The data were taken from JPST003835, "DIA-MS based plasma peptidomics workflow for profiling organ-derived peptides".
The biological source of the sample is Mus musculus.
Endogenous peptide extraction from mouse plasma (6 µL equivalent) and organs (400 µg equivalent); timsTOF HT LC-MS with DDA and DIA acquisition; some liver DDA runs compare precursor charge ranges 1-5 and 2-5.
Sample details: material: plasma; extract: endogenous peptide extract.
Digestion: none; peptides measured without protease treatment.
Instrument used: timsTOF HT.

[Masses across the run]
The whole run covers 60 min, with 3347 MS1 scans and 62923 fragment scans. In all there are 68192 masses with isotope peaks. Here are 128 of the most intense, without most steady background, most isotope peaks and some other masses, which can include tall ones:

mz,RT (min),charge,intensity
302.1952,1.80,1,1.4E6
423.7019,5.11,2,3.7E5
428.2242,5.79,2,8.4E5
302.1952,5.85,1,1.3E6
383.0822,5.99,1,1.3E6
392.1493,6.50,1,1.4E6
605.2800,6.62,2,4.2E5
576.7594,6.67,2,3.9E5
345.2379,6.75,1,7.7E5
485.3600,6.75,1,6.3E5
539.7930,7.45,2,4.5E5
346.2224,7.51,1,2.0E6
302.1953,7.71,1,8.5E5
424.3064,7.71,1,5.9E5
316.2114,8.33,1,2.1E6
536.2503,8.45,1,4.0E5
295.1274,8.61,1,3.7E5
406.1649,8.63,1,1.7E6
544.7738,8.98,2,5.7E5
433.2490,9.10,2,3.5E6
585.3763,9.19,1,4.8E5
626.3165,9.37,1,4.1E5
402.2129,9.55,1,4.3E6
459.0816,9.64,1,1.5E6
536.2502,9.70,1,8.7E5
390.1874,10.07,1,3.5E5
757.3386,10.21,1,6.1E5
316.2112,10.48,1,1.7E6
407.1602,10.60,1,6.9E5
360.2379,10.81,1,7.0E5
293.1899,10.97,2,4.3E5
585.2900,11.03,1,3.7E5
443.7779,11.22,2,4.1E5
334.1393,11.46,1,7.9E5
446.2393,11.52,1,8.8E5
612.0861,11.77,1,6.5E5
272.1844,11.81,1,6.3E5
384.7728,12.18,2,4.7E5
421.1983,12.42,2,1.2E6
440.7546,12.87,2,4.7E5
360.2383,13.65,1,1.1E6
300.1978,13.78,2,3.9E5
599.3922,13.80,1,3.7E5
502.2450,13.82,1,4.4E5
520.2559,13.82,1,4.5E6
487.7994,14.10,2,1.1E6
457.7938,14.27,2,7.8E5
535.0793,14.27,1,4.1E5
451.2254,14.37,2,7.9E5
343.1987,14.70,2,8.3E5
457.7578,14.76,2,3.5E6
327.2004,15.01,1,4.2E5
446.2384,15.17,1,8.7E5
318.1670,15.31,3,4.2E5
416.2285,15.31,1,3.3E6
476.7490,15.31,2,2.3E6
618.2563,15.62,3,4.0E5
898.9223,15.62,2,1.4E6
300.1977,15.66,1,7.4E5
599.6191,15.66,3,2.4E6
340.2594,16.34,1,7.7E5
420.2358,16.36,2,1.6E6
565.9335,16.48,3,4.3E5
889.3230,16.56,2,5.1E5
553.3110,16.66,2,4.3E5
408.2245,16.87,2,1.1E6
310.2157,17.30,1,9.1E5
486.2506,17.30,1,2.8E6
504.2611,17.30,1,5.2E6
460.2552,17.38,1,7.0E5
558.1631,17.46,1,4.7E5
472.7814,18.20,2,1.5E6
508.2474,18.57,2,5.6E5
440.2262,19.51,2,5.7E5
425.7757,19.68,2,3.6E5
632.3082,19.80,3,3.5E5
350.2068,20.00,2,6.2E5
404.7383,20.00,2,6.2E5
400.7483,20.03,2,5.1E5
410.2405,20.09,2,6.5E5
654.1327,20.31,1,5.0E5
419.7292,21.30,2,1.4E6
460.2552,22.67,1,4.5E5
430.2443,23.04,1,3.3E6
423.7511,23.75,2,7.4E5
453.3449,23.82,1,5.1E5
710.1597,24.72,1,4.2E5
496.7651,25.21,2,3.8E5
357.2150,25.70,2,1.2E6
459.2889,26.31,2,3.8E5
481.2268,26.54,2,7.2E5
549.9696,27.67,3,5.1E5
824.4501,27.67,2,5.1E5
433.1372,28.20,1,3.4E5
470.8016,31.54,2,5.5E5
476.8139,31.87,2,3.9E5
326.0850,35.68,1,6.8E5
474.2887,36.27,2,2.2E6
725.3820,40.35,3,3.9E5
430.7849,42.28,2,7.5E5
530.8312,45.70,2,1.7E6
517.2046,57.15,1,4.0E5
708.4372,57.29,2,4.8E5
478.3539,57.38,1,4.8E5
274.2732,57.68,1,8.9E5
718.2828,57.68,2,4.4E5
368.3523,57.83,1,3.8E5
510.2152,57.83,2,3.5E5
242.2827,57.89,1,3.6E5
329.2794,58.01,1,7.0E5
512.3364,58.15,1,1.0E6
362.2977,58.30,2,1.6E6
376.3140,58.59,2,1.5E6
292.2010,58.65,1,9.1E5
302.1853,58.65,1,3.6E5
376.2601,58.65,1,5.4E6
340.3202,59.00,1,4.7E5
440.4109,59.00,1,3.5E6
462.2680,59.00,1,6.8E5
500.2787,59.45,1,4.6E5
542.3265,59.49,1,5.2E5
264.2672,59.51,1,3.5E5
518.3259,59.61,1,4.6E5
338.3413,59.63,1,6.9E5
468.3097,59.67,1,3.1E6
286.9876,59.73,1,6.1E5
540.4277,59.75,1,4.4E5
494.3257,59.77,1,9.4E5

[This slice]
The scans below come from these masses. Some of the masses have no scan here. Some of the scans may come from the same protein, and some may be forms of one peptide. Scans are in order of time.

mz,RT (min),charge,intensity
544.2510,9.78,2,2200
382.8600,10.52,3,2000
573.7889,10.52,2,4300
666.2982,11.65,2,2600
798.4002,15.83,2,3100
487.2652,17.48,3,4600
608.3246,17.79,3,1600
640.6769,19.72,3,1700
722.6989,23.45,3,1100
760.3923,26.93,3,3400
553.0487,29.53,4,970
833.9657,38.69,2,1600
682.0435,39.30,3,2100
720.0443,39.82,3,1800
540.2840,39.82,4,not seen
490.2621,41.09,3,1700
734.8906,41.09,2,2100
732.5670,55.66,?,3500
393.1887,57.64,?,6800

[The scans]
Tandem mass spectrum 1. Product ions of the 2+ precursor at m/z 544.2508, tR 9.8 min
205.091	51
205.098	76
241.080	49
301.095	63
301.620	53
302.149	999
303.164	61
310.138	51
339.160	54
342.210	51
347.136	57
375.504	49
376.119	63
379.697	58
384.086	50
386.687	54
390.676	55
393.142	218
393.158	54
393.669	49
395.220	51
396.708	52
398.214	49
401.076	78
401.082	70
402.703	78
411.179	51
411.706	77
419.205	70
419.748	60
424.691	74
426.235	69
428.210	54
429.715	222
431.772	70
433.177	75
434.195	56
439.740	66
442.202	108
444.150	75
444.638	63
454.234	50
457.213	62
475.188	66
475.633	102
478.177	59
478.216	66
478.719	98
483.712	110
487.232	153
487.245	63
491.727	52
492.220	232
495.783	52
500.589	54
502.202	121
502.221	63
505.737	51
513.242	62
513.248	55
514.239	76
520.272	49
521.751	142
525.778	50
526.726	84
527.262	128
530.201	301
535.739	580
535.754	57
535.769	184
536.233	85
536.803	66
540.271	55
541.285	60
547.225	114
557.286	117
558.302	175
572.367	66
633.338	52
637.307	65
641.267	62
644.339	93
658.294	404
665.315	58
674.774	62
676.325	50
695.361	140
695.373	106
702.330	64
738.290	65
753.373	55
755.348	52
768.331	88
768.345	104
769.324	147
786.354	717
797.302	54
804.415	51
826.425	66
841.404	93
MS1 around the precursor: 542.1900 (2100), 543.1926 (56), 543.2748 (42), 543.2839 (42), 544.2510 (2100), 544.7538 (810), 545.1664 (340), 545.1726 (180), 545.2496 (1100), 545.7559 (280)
Match: NDYHKQPW
Certainty: 0.99
Alternative assignments: -
Protein: Complement factor B (Cfb, P04186)
Peak assignments:
ion	m/z
y1	205.10
y2	302.15
b3-NH3	376.12
b3	393.14
y6(2+)	429.72
b7(2+)	442.20
y7-H2O(2+)	478.22
y7-NH3(2+)	478.72
y7(2+)	487.23
a4	502.20
b4	530.20
prec-NH3(2+)	535.74
y4-NH3	541.29
int YHKQ	557.29
y4	558.30
b5-NH3	641.27
b5	658.29
y5	695.36
b6-H2O	768.35
b6-NH3	769.32
b6	786.35
y6-NH3	841.40

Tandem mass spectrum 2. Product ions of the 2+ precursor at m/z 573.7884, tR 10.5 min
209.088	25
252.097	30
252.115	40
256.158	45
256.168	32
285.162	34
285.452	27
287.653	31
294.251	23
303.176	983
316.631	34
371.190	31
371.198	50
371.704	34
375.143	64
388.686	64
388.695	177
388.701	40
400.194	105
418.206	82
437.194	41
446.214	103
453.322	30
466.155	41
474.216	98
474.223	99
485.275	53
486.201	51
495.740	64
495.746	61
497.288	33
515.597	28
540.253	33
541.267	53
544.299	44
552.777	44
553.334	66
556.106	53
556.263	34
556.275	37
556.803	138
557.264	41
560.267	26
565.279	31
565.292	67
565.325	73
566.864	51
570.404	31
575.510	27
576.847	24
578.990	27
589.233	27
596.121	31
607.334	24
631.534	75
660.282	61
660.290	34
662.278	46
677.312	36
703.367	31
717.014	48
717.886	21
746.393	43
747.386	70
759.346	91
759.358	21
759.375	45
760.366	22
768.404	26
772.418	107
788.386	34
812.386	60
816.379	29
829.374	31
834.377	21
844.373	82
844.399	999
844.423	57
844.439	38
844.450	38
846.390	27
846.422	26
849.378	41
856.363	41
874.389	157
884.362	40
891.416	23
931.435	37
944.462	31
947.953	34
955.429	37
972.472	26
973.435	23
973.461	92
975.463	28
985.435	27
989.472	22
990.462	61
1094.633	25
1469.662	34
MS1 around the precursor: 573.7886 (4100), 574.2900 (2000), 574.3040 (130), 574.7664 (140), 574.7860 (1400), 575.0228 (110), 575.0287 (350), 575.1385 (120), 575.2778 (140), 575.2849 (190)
Match: GVVDVCRDQR
Certainty: 0.95
Alternative assignments: -
Protein: Complement factor B (Cfb, P04186)
Peak assignments:
ion	m/z
b3	256.17
y2	303.18
b4	371.19
int CRD	375.14
y6(2+)	388.70
y3-H2O	400.19
y3	418.21
y7(2+)	446.21
int DVCR	474.22
y8(2+)	495.75
prec-NH3(2+)	565.28
y5-NH3	660.29
y5	677.31
y6-NH3	759.36
b8	844.40
y7-NH3	874.39
y7	891.42
a9	944.46
b9-NH3	955.43
b9	972.47
y8-NH3	973.46
y8	990.46

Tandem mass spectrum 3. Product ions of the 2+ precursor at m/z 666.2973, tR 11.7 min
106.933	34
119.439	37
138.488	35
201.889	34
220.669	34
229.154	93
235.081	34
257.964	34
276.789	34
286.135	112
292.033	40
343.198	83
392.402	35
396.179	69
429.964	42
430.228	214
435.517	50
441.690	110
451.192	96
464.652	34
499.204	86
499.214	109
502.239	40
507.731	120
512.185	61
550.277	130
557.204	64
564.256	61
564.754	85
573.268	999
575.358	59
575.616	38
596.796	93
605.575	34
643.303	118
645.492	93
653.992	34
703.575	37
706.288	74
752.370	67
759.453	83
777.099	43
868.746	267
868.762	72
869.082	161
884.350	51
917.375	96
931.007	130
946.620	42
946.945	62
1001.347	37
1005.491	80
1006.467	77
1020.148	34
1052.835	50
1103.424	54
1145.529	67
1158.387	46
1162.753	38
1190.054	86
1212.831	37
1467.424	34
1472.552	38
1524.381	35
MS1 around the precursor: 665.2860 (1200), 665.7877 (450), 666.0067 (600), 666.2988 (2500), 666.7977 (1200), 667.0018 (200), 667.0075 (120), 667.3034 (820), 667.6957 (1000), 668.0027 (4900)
Match: ADPNTCKGDSGGPL
Certainty: 0.90
Alternative assignments: -
Protein: Complement factor B (Cfb, P04186)
Peak assignments:
ion	m/z
y2	229.15
y4	343.20
y5	430.23
b5	499.21
y12-H2O(2+)	564.26
y12-NH3(2+)	564.75
y12(2+)	573.27
b9-H2O	884.35
b12	1103.42
y12	1145.53

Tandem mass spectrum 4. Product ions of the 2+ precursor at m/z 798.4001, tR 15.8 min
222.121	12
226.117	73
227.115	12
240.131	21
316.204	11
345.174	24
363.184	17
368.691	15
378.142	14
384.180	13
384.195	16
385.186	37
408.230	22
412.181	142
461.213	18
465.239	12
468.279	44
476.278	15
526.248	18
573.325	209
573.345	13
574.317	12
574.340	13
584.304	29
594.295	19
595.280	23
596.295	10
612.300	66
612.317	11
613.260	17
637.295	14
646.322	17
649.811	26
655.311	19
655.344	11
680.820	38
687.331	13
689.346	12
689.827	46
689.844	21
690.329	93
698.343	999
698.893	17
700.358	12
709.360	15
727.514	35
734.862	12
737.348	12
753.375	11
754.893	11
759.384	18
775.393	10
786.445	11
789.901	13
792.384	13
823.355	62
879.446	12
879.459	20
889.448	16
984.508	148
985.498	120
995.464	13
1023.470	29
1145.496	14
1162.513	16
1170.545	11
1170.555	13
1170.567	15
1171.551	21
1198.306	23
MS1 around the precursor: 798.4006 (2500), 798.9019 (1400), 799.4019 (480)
Match: SLPQGEPQGEPLEKS
Certainty: 0.99
Alternative assignments: -
Protein: Corneodesmosin (Cdsn, Q7TPC1), a common contaminant
Peak assignments:
ion	m/z
int PQ	226.12
y3-H2O	345.17
y3	363.18
b4-H2O	408.23
int PQGE	412.18
b5-H2O	465.24
y4	476.28
y5	573.33
a6	584.30
b6-H2O	594.30
b6-NH3	595.28
b6	612.30
int PQGEPQ	637.30
y12(2+)	649.81
y13-H2O(2+)	689.35
y13-NH3(2+)	689.83
y13(2+)	698.34
b7	709.36
y14(2+)	754.89
y7	759.38
prec-NH3(2+)	789.90
y9	984.51
b10	1023.47
y11	1170.57

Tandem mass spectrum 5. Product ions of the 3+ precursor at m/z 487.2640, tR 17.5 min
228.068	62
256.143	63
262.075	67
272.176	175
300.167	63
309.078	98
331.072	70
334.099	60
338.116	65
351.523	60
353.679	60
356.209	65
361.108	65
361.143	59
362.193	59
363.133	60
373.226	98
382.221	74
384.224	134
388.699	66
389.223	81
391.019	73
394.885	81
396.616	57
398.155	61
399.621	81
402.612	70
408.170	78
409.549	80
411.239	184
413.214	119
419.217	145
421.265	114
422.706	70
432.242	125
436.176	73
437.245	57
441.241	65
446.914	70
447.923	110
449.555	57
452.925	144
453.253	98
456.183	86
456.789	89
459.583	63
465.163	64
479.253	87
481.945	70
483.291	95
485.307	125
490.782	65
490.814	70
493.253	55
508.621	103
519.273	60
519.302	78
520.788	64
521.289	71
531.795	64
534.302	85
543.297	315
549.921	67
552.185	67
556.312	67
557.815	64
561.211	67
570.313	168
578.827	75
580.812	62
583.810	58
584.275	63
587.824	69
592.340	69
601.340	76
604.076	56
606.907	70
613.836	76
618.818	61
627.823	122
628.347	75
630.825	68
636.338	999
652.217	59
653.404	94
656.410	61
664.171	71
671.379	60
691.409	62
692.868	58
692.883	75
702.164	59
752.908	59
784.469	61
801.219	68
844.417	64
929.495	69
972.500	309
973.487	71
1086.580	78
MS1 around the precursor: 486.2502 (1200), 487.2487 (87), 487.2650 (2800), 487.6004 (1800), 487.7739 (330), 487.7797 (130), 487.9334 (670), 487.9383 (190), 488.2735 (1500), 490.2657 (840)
Match: WLKDKLKDEDLG
Certainty: 0.95
Alternative assignments: -
Protein: Complement factor B (Cfb, P04186)
Peak assignments:
ion	m/z
a2	272.18
b2	300.17
b6-NH3(2+)	384.22
b3-NH3	411.24
b7(2+)	456.79
int LKDK	485.31
b4	543.30
b9-NH3(2+)	570.31
b9(2+)	578.83
y10(2+)	580.81
b10-NH3(2+)	627.82
y11-H2O(2+)	628.35
b10(2+)	636.34
b5	671.38
b11(2+)	692.88
b6	784.47

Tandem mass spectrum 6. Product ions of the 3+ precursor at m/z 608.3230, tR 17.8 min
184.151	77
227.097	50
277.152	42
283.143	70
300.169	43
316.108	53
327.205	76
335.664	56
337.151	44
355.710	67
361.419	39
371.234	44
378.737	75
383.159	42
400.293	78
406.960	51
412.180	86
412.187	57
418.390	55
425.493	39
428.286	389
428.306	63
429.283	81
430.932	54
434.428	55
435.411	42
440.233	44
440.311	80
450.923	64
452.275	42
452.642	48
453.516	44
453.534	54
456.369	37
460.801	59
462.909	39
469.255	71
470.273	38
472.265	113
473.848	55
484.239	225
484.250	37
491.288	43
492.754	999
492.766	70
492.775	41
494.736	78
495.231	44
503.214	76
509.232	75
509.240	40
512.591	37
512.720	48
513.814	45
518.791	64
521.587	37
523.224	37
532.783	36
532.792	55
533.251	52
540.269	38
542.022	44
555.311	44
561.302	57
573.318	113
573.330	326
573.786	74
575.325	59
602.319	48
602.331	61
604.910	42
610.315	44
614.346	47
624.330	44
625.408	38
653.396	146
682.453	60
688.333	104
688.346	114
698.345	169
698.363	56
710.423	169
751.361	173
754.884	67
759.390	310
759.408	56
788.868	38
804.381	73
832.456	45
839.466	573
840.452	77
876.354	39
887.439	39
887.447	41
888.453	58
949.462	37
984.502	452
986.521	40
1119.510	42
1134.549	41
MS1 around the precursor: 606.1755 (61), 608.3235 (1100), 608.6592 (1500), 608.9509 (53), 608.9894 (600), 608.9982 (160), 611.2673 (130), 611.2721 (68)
Compared with scan 4, this peptide measures about 227.16 Da heavier. The peaks in common include scan 4's y5, y7, y9, y13(2+) and y14(2+). Moved by the same mass: that scan's b6 to 839.47 (b8 here).
Match: KVSLPQGEPQGEPLEKS
Certainty: 0.99
Alternative assignments: -
Protein: Corneodesmosin (Cdsn, Q7TPC1), a common contaminant
Peak assignments:
ion	m/z
b6(2+)	327.21
b7(2+)	355.71
a4	400.29
b4	428.29
y9-NH3(2+)	484.24
y9(2+)	492.75
int PQGEP	509.24
b10(2+)	532.79
y5-H2O	555.31
b11(2+)	561.30
y5	573.33
prec-H2O(3+)	602.32
a6	625.41
b6	653.40
y13(2+)	698.35
b7	710.42
y14(2+)	754.88
y7	759.39
b8	839.47
y8	887.45
y9	984.50

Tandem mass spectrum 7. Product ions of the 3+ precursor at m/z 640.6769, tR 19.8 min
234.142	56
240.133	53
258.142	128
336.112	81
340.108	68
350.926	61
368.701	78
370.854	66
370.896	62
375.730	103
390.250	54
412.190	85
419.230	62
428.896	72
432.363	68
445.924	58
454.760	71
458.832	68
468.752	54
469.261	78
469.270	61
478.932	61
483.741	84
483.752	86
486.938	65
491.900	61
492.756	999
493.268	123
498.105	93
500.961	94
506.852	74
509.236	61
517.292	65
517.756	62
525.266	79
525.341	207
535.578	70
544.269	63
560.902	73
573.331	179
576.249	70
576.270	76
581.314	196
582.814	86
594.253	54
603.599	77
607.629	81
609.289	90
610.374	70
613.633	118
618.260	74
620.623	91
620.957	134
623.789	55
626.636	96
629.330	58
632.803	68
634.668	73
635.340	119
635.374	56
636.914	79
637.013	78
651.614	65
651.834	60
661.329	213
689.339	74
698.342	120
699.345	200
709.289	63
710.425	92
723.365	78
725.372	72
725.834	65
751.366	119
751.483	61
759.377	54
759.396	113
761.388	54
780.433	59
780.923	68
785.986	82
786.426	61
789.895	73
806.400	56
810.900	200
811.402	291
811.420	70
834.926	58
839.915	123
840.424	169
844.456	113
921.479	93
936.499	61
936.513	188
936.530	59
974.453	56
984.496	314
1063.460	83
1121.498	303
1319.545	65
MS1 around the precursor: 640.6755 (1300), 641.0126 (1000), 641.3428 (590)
Compared with scan 6, this peptide measures about 97.06 Da heavier. The peaks in common include that scan's y5, y7, y9, y9(2+) and y13(2+). Shifted by that mass, divided by the ion's charge: scan 6's b4 to 525.34 (b5 here), b6(2+) to 375.73 (b7(2+) here), b8 to 936.51 (b9 here), b10(2+) to 581.31 (b11(2+) here).
Match: PKVSLPQGEPQGEPLEKS
Certainty: 0.90
Alternative assignments: -
Protein: Corneodesmosin (Cdsn, Q7TPC1), a common contaminant
Peak assignments:
ion	m/z
y2	234.14
b7(2+)	375.73
b9(2+)	468.75
y9-H2O(2+)	483.75
y9(2+)	492.76
int PQGEP	509.24
b10(2+)	517.29
b5	525.34
y5	573.33
b11(2+)	581.31
prec-H2O(3+)	634.67
y13-H2O(2+)	689.34
y13(2+)	698.34
y7	759.40
y15-NH3(2+)	789.90
b16-H2O(2+)	834.93
b9	936.51
y9	984.50

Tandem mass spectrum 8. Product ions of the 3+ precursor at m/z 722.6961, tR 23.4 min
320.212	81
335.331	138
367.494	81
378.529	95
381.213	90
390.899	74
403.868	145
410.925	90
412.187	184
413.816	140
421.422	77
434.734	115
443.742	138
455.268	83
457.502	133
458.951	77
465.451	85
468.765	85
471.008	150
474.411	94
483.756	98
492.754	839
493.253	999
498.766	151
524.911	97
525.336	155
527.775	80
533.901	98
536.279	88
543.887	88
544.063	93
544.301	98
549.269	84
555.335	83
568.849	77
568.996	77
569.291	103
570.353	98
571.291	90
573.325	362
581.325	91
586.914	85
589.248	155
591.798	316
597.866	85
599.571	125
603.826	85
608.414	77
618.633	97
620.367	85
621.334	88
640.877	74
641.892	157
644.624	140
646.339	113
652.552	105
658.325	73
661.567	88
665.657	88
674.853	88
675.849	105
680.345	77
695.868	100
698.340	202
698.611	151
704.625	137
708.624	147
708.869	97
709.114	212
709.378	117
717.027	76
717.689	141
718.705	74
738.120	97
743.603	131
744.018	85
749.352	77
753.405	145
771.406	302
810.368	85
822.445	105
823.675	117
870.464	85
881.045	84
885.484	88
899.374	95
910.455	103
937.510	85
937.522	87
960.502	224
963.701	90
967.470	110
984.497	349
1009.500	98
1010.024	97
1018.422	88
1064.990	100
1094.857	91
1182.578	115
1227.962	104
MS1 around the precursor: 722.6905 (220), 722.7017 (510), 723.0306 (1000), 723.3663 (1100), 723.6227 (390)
Compared with scan 7, this peptide measures about 246.06 Da heavier. Shared peaks include that scan's y5, y9, y9(2+) and y13(2+). Shifted by that mass, divided by the ion's charge: scan 7's b5 to 771.41 (b7 here), b7(2+) to 498.77 (b9(2+) here), b9 to 1182.58 (b11 here).
Match: MDPKVSLPQGEPQGEPLEKS
Certainty: 0.90
Alternative assignments: -
Protein: Corneodesmosin (Cdsn, Q7TPC1), a common contaminant
Peak assignments:
ion	m/z
b8(2+)	434.73
y9-H2O(2+)	483.76
y9(2+)	492.75
y9(2+)+i	493.25
b9(2+)	498.77
int PKVSL	525.34
b5	571.29
y5	573.33
b11(2+)	591.80
b6	658.33
y13(2+)	698.34
prec-NH3(3+)	717.03
b7-H2O	753.41
b7	771.41
y18(2+)	960.50
y9-NH3	967.47
y9	984.50
y19-NH3(2+)	1009.50
b11	1182.58

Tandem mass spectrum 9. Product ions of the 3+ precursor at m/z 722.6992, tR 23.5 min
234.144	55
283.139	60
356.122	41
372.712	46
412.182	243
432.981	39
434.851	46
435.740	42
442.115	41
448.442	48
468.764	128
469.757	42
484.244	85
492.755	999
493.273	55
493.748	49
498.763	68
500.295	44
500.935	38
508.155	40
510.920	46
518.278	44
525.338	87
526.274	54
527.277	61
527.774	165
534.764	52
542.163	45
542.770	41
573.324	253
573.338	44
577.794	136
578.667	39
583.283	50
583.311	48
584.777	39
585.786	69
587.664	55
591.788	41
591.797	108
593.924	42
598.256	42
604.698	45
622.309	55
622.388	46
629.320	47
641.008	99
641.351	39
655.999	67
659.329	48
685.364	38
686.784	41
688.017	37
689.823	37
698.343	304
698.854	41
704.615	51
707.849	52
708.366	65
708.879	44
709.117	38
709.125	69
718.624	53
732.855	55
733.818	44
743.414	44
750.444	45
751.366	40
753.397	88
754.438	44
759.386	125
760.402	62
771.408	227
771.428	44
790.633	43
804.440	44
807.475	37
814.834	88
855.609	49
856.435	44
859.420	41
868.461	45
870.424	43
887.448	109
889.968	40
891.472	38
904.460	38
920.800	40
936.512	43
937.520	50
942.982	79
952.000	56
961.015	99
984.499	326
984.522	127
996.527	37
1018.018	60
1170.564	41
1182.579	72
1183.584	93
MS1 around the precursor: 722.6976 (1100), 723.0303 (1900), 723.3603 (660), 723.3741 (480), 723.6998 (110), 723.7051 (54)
The same precursor as scan 8 and at about the same time. The peaks in common include scan 8's b7, b9(2+), b11, b11(2+), y5, y9, y9(2+) and y13(2+).
Match: MDPKVSLPQGEPQGEPLEKS
Certainty: 0.99
Alternative assignments: -
Protein: Corneodesmosin (Cdsn, Q7TPC1), a common contaminant
Peak assignments:
ion	m/z
y2	234.14
int PQG	283.14
int PQGE	412.18
y9-NH3(2+)	484.24
y9(2+)	492.76
b9(2+)	498.76
int PKVSL	525.34
b10(2+)	527.28
y5	573.32
b11-NH3(2+)	583.28
y11(2+)	585.79
b11(2+)	591.80
int PKVSLP	622.39
y13-NH3(2+)	689.82
y13(2+)	698.34
b14(2+)	732.86
a7	743.41
b7-H2O	753.40
y7	759.39
b7	771.41
b8	868.46
y8-NH3	870.42
y8	887.45
y18-NH3(2+)	952.00
y9	984.50
b9	996.53
y19(2+)	1018.02
y11	1170.56
b11	1182.58
b11+i	1183.58

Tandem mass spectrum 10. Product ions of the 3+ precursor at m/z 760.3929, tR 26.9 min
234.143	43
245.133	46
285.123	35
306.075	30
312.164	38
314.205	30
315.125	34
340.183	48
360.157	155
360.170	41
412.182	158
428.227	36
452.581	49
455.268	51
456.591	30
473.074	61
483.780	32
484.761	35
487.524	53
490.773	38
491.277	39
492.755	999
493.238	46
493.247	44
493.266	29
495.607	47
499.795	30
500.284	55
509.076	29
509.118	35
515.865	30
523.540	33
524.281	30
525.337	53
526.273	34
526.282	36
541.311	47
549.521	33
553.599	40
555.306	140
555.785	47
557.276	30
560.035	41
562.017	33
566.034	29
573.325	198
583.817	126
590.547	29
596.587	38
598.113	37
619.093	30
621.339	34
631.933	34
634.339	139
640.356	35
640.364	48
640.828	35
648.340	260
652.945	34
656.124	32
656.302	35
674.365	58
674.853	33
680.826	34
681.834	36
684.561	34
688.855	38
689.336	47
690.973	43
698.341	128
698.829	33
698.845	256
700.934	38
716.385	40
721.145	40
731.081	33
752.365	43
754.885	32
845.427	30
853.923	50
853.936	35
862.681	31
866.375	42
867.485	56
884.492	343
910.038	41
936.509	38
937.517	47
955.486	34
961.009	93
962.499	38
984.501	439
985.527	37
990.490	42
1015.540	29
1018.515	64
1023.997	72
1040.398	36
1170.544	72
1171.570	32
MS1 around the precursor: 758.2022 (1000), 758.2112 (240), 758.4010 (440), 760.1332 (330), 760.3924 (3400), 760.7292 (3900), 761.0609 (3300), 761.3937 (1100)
Relative to scan 9, this peptide measures about 113.08 Da heavier. Shared peaks include scan 9's y2, y5, y9, y9(2+) and y13(2+). Moved by the same mass, divided by the ion's charge: scan 9's b7 to 884.49 (b8 here), b9(2+) to 555.31 (b10(2+) here), b10(2+) to 583.82 (b11(2+) here), b11(2+) to 648.34 (b12(2+) here).
Match: LMDPKVSLPQGEPQGEPLEKS
Certainty: 0.99
Alternative assignments: -
Protein: Corneodesmosin (Cdsn, Q7TPC1), a common contaminant
Peak assignments:
ion	m/z
y2	234.14
b2	245.13
b3	360.16
int PQGE	412.18
b9(2+)	491.28
y9(2+)	492.76
int PKVSL	525.34
b10(2+)	555.31
y10(2+)	557.28
y5	573.33
b11(2+)	583.82
b12(2+)	648.34
y13-H2O(2+)	689.34
y13(2+)	698.34
y14(2+)	754.89
b16(2+)	853.92
b8	884.49
y9	984.50

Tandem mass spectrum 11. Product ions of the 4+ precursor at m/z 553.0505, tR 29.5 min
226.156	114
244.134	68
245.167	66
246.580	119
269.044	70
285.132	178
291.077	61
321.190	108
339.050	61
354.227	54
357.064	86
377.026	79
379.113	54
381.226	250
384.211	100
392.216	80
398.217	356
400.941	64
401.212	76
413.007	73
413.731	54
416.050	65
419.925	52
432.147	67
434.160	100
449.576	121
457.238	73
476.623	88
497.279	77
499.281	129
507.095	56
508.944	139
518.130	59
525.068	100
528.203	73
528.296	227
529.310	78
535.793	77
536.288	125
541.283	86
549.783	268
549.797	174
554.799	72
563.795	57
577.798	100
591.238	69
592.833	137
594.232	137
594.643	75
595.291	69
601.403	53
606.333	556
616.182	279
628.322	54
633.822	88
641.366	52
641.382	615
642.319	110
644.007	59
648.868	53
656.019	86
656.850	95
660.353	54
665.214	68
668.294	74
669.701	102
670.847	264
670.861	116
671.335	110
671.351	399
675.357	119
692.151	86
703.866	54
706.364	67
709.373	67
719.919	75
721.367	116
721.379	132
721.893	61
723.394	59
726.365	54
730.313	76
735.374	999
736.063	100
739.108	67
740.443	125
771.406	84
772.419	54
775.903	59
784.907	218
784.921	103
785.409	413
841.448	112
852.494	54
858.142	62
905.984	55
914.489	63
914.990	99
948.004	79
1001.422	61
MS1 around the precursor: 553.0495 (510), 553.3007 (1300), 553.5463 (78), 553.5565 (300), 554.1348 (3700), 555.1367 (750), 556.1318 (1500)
Match: SVGGQRRDLEIEEVLFHPK
Certainty: 0.99
Alternative assignments: -
Protein: Complement factor B (Cfb, P04186)
Peak assignments:
ion	m/z
y2-H2O	226.16
b3	244.13
y5(2+)	321.19
y3	381.23
int LFH	398.22
y4	528.30
b10-NH3(2+)	541.28
b10(2+)	549.78
b11(2+)	606.33
y5	641.38
b17(3+)	656.02
b12(2+)	670.85
b12(2+)+i	671.35
b7-H2O	723.39
b13-H2O(2+)	726.37
b13(2+)	735.37
y6	740.44
b14-H2O(2+)	775.90
b14(2+)	784.91
b14(2+)+i	785.41
b15(2+)	841.45
b16-H2O(2+)	905.98
b16(2+)	914.99

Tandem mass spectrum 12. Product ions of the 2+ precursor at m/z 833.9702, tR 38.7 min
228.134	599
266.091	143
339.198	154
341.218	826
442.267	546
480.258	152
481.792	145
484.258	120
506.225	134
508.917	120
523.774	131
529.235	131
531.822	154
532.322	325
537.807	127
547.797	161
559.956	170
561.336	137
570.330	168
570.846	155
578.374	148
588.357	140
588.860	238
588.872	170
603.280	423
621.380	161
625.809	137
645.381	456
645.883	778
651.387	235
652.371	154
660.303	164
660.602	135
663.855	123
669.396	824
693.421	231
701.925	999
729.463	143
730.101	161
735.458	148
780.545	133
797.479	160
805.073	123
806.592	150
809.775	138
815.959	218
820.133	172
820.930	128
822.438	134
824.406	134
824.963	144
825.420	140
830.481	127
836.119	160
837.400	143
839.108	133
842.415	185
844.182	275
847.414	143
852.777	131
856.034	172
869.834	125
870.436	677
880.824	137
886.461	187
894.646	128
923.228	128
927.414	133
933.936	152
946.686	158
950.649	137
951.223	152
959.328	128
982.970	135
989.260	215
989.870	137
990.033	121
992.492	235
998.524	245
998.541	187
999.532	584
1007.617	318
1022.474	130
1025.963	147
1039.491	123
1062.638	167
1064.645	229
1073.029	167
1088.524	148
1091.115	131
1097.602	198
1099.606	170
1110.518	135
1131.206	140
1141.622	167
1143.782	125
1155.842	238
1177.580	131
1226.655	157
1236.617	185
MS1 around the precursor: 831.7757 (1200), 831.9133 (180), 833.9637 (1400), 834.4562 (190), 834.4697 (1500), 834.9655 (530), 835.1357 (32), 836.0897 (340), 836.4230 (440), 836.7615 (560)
Match: NILTQVKPLGPQLMD
Certainty: 0.99
Alternative assignments: -
Protein: Corneodesmosin (Cdsn, Q7TPC1), a common contaminant
Peak assignments:
ion	m/z
b2	228.13
b3	341.22
b4	442.27
y4	506.23
b5	570.33
y5	603.28
b12(2+)	645.38
b6-H2O	651.39
b6-NH3	652.37
y6	660.30
y12(2+)	663.86
b6	669.40
b13-NH3(2+)	693.42
b13(2+)	701.93
b7	797.48
prec-H2O(2+)	824.96
y8	870.44
y9	998.54
b9	1007.62
b10	1064.65
y10	1097.60

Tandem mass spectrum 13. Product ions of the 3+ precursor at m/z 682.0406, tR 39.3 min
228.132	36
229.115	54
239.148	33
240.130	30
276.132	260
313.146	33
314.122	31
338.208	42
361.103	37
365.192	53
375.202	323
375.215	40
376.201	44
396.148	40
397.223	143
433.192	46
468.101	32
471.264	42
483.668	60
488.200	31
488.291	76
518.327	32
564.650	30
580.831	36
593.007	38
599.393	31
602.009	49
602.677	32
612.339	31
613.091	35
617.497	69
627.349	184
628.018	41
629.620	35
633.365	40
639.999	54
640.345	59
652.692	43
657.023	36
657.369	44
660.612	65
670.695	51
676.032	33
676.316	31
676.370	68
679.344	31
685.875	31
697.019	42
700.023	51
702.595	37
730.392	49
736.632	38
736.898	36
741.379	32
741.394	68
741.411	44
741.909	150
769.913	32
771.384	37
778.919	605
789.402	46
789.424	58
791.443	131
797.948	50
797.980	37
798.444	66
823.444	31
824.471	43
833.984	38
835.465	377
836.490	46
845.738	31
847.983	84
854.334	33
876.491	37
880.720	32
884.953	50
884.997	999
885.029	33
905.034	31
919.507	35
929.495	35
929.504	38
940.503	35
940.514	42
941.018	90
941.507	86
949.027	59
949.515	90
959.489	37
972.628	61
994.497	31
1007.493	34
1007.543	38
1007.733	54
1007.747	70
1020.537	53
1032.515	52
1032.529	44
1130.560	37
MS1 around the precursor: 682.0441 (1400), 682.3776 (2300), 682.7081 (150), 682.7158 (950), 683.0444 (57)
Match: FQVLPWLKDKLKDEDLG
Certainty: 0.99
Alternative assignments: -
Protein: Complement factor B (Cfb, P04186)
Peak assignments:
ion	m/z
b2	276.13
b3	375.20
int LPW	397.22
y4	433.19
b4-NH3	471.26
int KDED	488.20
b4	488.29
int PWLKD	640.35
prec-H2O(3+)	676.03
y6	676.32
prec-NH3(3+)	676.37
y12(2+)	730.39
y13-H2O(2+)	769.91
y7-H2O	771.38
y13(2+)	778.92
y7	789.40
b13-NH3(2+)	797.95
b13-NH3(2+)+i	798.44
y14(2+)	835.47
y15-NH3(2+)	876.49
y15(2+)	885.00
b15-H2O(2+)	919.51
y16-NH3(2+)	940.51
y16-NH3(2+)+i	941.02
y16(2+)	949.03
y9	1032.52

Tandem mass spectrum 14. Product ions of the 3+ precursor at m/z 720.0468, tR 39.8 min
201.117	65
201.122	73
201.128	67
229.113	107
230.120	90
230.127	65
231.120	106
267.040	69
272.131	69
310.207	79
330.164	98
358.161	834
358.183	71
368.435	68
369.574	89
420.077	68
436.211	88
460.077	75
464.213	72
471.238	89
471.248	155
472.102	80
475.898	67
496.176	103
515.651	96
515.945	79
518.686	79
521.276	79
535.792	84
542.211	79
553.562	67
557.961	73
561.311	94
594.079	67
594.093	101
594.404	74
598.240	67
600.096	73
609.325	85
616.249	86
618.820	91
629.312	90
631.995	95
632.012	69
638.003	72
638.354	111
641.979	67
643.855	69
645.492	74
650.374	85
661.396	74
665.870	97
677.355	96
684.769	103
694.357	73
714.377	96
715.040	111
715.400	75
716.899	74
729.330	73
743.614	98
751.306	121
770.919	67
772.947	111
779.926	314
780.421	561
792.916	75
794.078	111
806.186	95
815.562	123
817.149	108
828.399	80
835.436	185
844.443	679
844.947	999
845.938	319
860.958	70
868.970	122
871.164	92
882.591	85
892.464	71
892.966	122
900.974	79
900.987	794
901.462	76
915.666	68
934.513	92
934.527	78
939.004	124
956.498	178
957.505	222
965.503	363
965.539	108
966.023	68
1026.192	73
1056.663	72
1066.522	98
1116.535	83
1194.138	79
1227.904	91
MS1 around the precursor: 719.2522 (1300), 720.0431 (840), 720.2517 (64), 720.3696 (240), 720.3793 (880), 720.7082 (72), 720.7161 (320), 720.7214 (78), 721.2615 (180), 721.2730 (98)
Match: DLEIEEVLFHPKYNINGK
Certainty: 0.90
Alternative assignments: -
Protein: Complement factor B (Cfb, P04186)
Peak assignments:
ion	m/z
a2	201.12
a3	330.16
b3	358.16
b4	471.25
y9(2+)	535.79
y10(2+)	609.33
y11(2+)	665.87
prec-NH3(3+)	714.38
y12(2+)	715.40
b6	729.33
y13-H2O(2+)	770.92
y13(2+)	779.93
y13(2+)+i	780.42
b7	828.40
y14-H2O(2+)	835.44
y14(2+)	844.44
y14(2+)+i	844.95
y15-NH3(2+)	892.46
y15-NH3(2+)+i	892.97
y15(2+)	900.99
y16-H2O(2+)	956.50
y16(2+)	965.50

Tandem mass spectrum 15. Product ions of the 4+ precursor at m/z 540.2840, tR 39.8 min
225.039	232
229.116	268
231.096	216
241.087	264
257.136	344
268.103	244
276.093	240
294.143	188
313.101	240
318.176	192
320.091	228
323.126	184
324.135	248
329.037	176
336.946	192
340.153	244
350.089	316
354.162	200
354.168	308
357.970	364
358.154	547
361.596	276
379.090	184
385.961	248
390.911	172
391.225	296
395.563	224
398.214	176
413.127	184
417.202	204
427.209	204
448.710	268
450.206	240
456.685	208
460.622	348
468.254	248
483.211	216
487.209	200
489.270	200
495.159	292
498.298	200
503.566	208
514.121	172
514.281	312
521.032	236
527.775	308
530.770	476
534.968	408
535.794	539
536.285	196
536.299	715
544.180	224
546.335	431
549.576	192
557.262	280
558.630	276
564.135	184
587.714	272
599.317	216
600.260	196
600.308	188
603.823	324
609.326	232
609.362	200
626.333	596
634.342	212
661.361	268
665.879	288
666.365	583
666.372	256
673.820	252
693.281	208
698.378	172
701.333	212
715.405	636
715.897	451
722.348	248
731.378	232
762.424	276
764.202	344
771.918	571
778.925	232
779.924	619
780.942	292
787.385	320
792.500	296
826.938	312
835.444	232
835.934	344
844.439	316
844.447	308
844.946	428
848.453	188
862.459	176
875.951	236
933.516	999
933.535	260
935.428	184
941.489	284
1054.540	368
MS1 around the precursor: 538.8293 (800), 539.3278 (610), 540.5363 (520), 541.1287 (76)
Same neutral mass as scan 14, at another charge and at about the same time. Shared peaks include scan 14's b3, y9(2+), y10(2+), y11(2+), y12(2+), y13(2+) and y14(2+).
Match: DLEIEEVLFHPKYNINGK
Certainty: 0.99
Alternative assignments: -
Protein: Complement factor B (Cfb, P04186)
Peak assignments:
ion	m/z
b2	229.12
y3	318.18
b3-H2O	340.15
b3	358.15
y9(2+)	535.79
y9(2+)+i	536.30
y10(2+)	609.33
y11(2+)	665.88
y12(2+)	715.41
y13(2+)	779.92
y14-H2O(2+)	835.44
y14-NH3(2+)	835.93
y14(2+)	844.45
y14(2+)+i	844.95
y8	933.52
b8	941.49

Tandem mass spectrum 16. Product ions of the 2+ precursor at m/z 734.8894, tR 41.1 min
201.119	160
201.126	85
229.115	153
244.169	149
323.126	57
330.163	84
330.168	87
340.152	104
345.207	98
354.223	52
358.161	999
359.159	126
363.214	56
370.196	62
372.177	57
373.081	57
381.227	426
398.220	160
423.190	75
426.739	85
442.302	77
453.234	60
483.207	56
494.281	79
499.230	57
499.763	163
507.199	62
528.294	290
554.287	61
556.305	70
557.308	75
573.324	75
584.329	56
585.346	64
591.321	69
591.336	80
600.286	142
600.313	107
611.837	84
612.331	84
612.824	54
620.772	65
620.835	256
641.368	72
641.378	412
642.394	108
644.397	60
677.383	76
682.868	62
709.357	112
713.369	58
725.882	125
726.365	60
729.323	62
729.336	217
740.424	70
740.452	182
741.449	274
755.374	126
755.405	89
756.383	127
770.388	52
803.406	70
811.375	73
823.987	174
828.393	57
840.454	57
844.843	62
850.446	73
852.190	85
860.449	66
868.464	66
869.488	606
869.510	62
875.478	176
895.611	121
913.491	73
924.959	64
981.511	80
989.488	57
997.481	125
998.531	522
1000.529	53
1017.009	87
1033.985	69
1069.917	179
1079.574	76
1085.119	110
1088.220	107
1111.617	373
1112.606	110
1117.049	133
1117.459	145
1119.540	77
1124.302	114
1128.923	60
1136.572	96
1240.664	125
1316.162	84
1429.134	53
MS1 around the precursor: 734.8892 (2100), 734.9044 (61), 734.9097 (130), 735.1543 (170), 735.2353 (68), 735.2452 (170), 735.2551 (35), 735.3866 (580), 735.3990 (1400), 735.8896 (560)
Against scan 15, this peptide measures about 689.34 Da lighter. The peaks in common include scan 15's b2 and b3. Moved by the same mass, divided by the ion's charge: scan 15's y8 to 244.17 (y2 here), y14(2+) to 499.76 (y8(2+) here).
Match: DLEIEEVLFHPK
Certainty: 0.99
Alternative assignments: -
Protein: Complement factor B (Cfb, P04186)
Peak assignments:
ion	m/z
a2	201.13
b2	229.12
y2	244.17
a3	330.17
b3-H2O	340.15
b3	358.16
y3-H2O	363.21
int EIE	372.18
y3	381.23
int LFH	398.22
y7-NH3(2+)	426.74
b4-H2O	453.23
y8(2+)	499.76
y4	528.29
y9(2+)	556.31
b5	600.29
y10-H2O(2+)	611.84
y10(2+)	620.84
y5	641.38
y11(2+)	677.38
prec-H2O(2+)	725.88
prec-NH3(2+)	726.37
b6	729.34
y6	740.45
b7	828.39
y7	869.49
y8-NH3	981.51
y8	998.53
y9	1111.62
y10	1240.66

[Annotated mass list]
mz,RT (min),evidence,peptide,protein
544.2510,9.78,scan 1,NDYHKQPW,Cfb
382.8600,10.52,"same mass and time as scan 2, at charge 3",GVVDVCRDQR,Cfb
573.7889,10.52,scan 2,GVVDVCRDQR,Cfb
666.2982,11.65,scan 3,ADPNTCKGDSGGPL,Cfb
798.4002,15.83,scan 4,SLPQGEPQGEPLEKS,"Cdsn, a contaminant"
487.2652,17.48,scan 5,WLKDKLKDEDLG,Cfb
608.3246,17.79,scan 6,KVSLPQGEPQGEPLEKS,"Cdsn, a contaminant"
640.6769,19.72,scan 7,PKVSLPQGEPQGEPLEKS,"Cdsn, a contaminant"
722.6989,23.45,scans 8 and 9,MDPKVSLPQGEPQGEPLEKS,"Cdsn, a contaminant"
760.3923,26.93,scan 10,LMDPKVSLPQGEPQGEPLEKS,"Cdsn, a contaminant"
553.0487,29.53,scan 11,SVGGQRRDLEIEEVLFHPK,Cfb
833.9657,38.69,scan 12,NILTQVKPLGPQLMD,"Cdsn, a contaminant"
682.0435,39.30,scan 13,FQVLPWLKDKLKDEDLG,Cfb
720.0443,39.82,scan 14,DLEIEEVLFHPKYNINGK,Cfb
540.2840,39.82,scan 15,DLEIEEVLFHPKYNINGK,Cfb
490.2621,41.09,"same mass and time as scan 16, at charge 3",DLEIEEVLFHPK,Cfb
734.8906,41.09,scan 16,DLEIEEVLFHPK,Cfb
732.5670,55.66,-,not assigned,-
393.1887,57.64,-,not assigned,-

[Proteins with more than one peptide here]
- Scans 1, 2, 3, 5, 11, 13, 14, 15 and 16: 8 peptides of Complement factor B (Cfb, P04186). These scans cover residues 485-492, 537-561, 687-700, 717-726 and 743-759 of its 761 residues.
- Scans 4, 6, 7, 8, 9, 10 and 12: 6 peptides of Corneodesmosin (Cdsn, Q7TPC1), a common contaminant. These scans cover residues 529-561 of its 561 residues.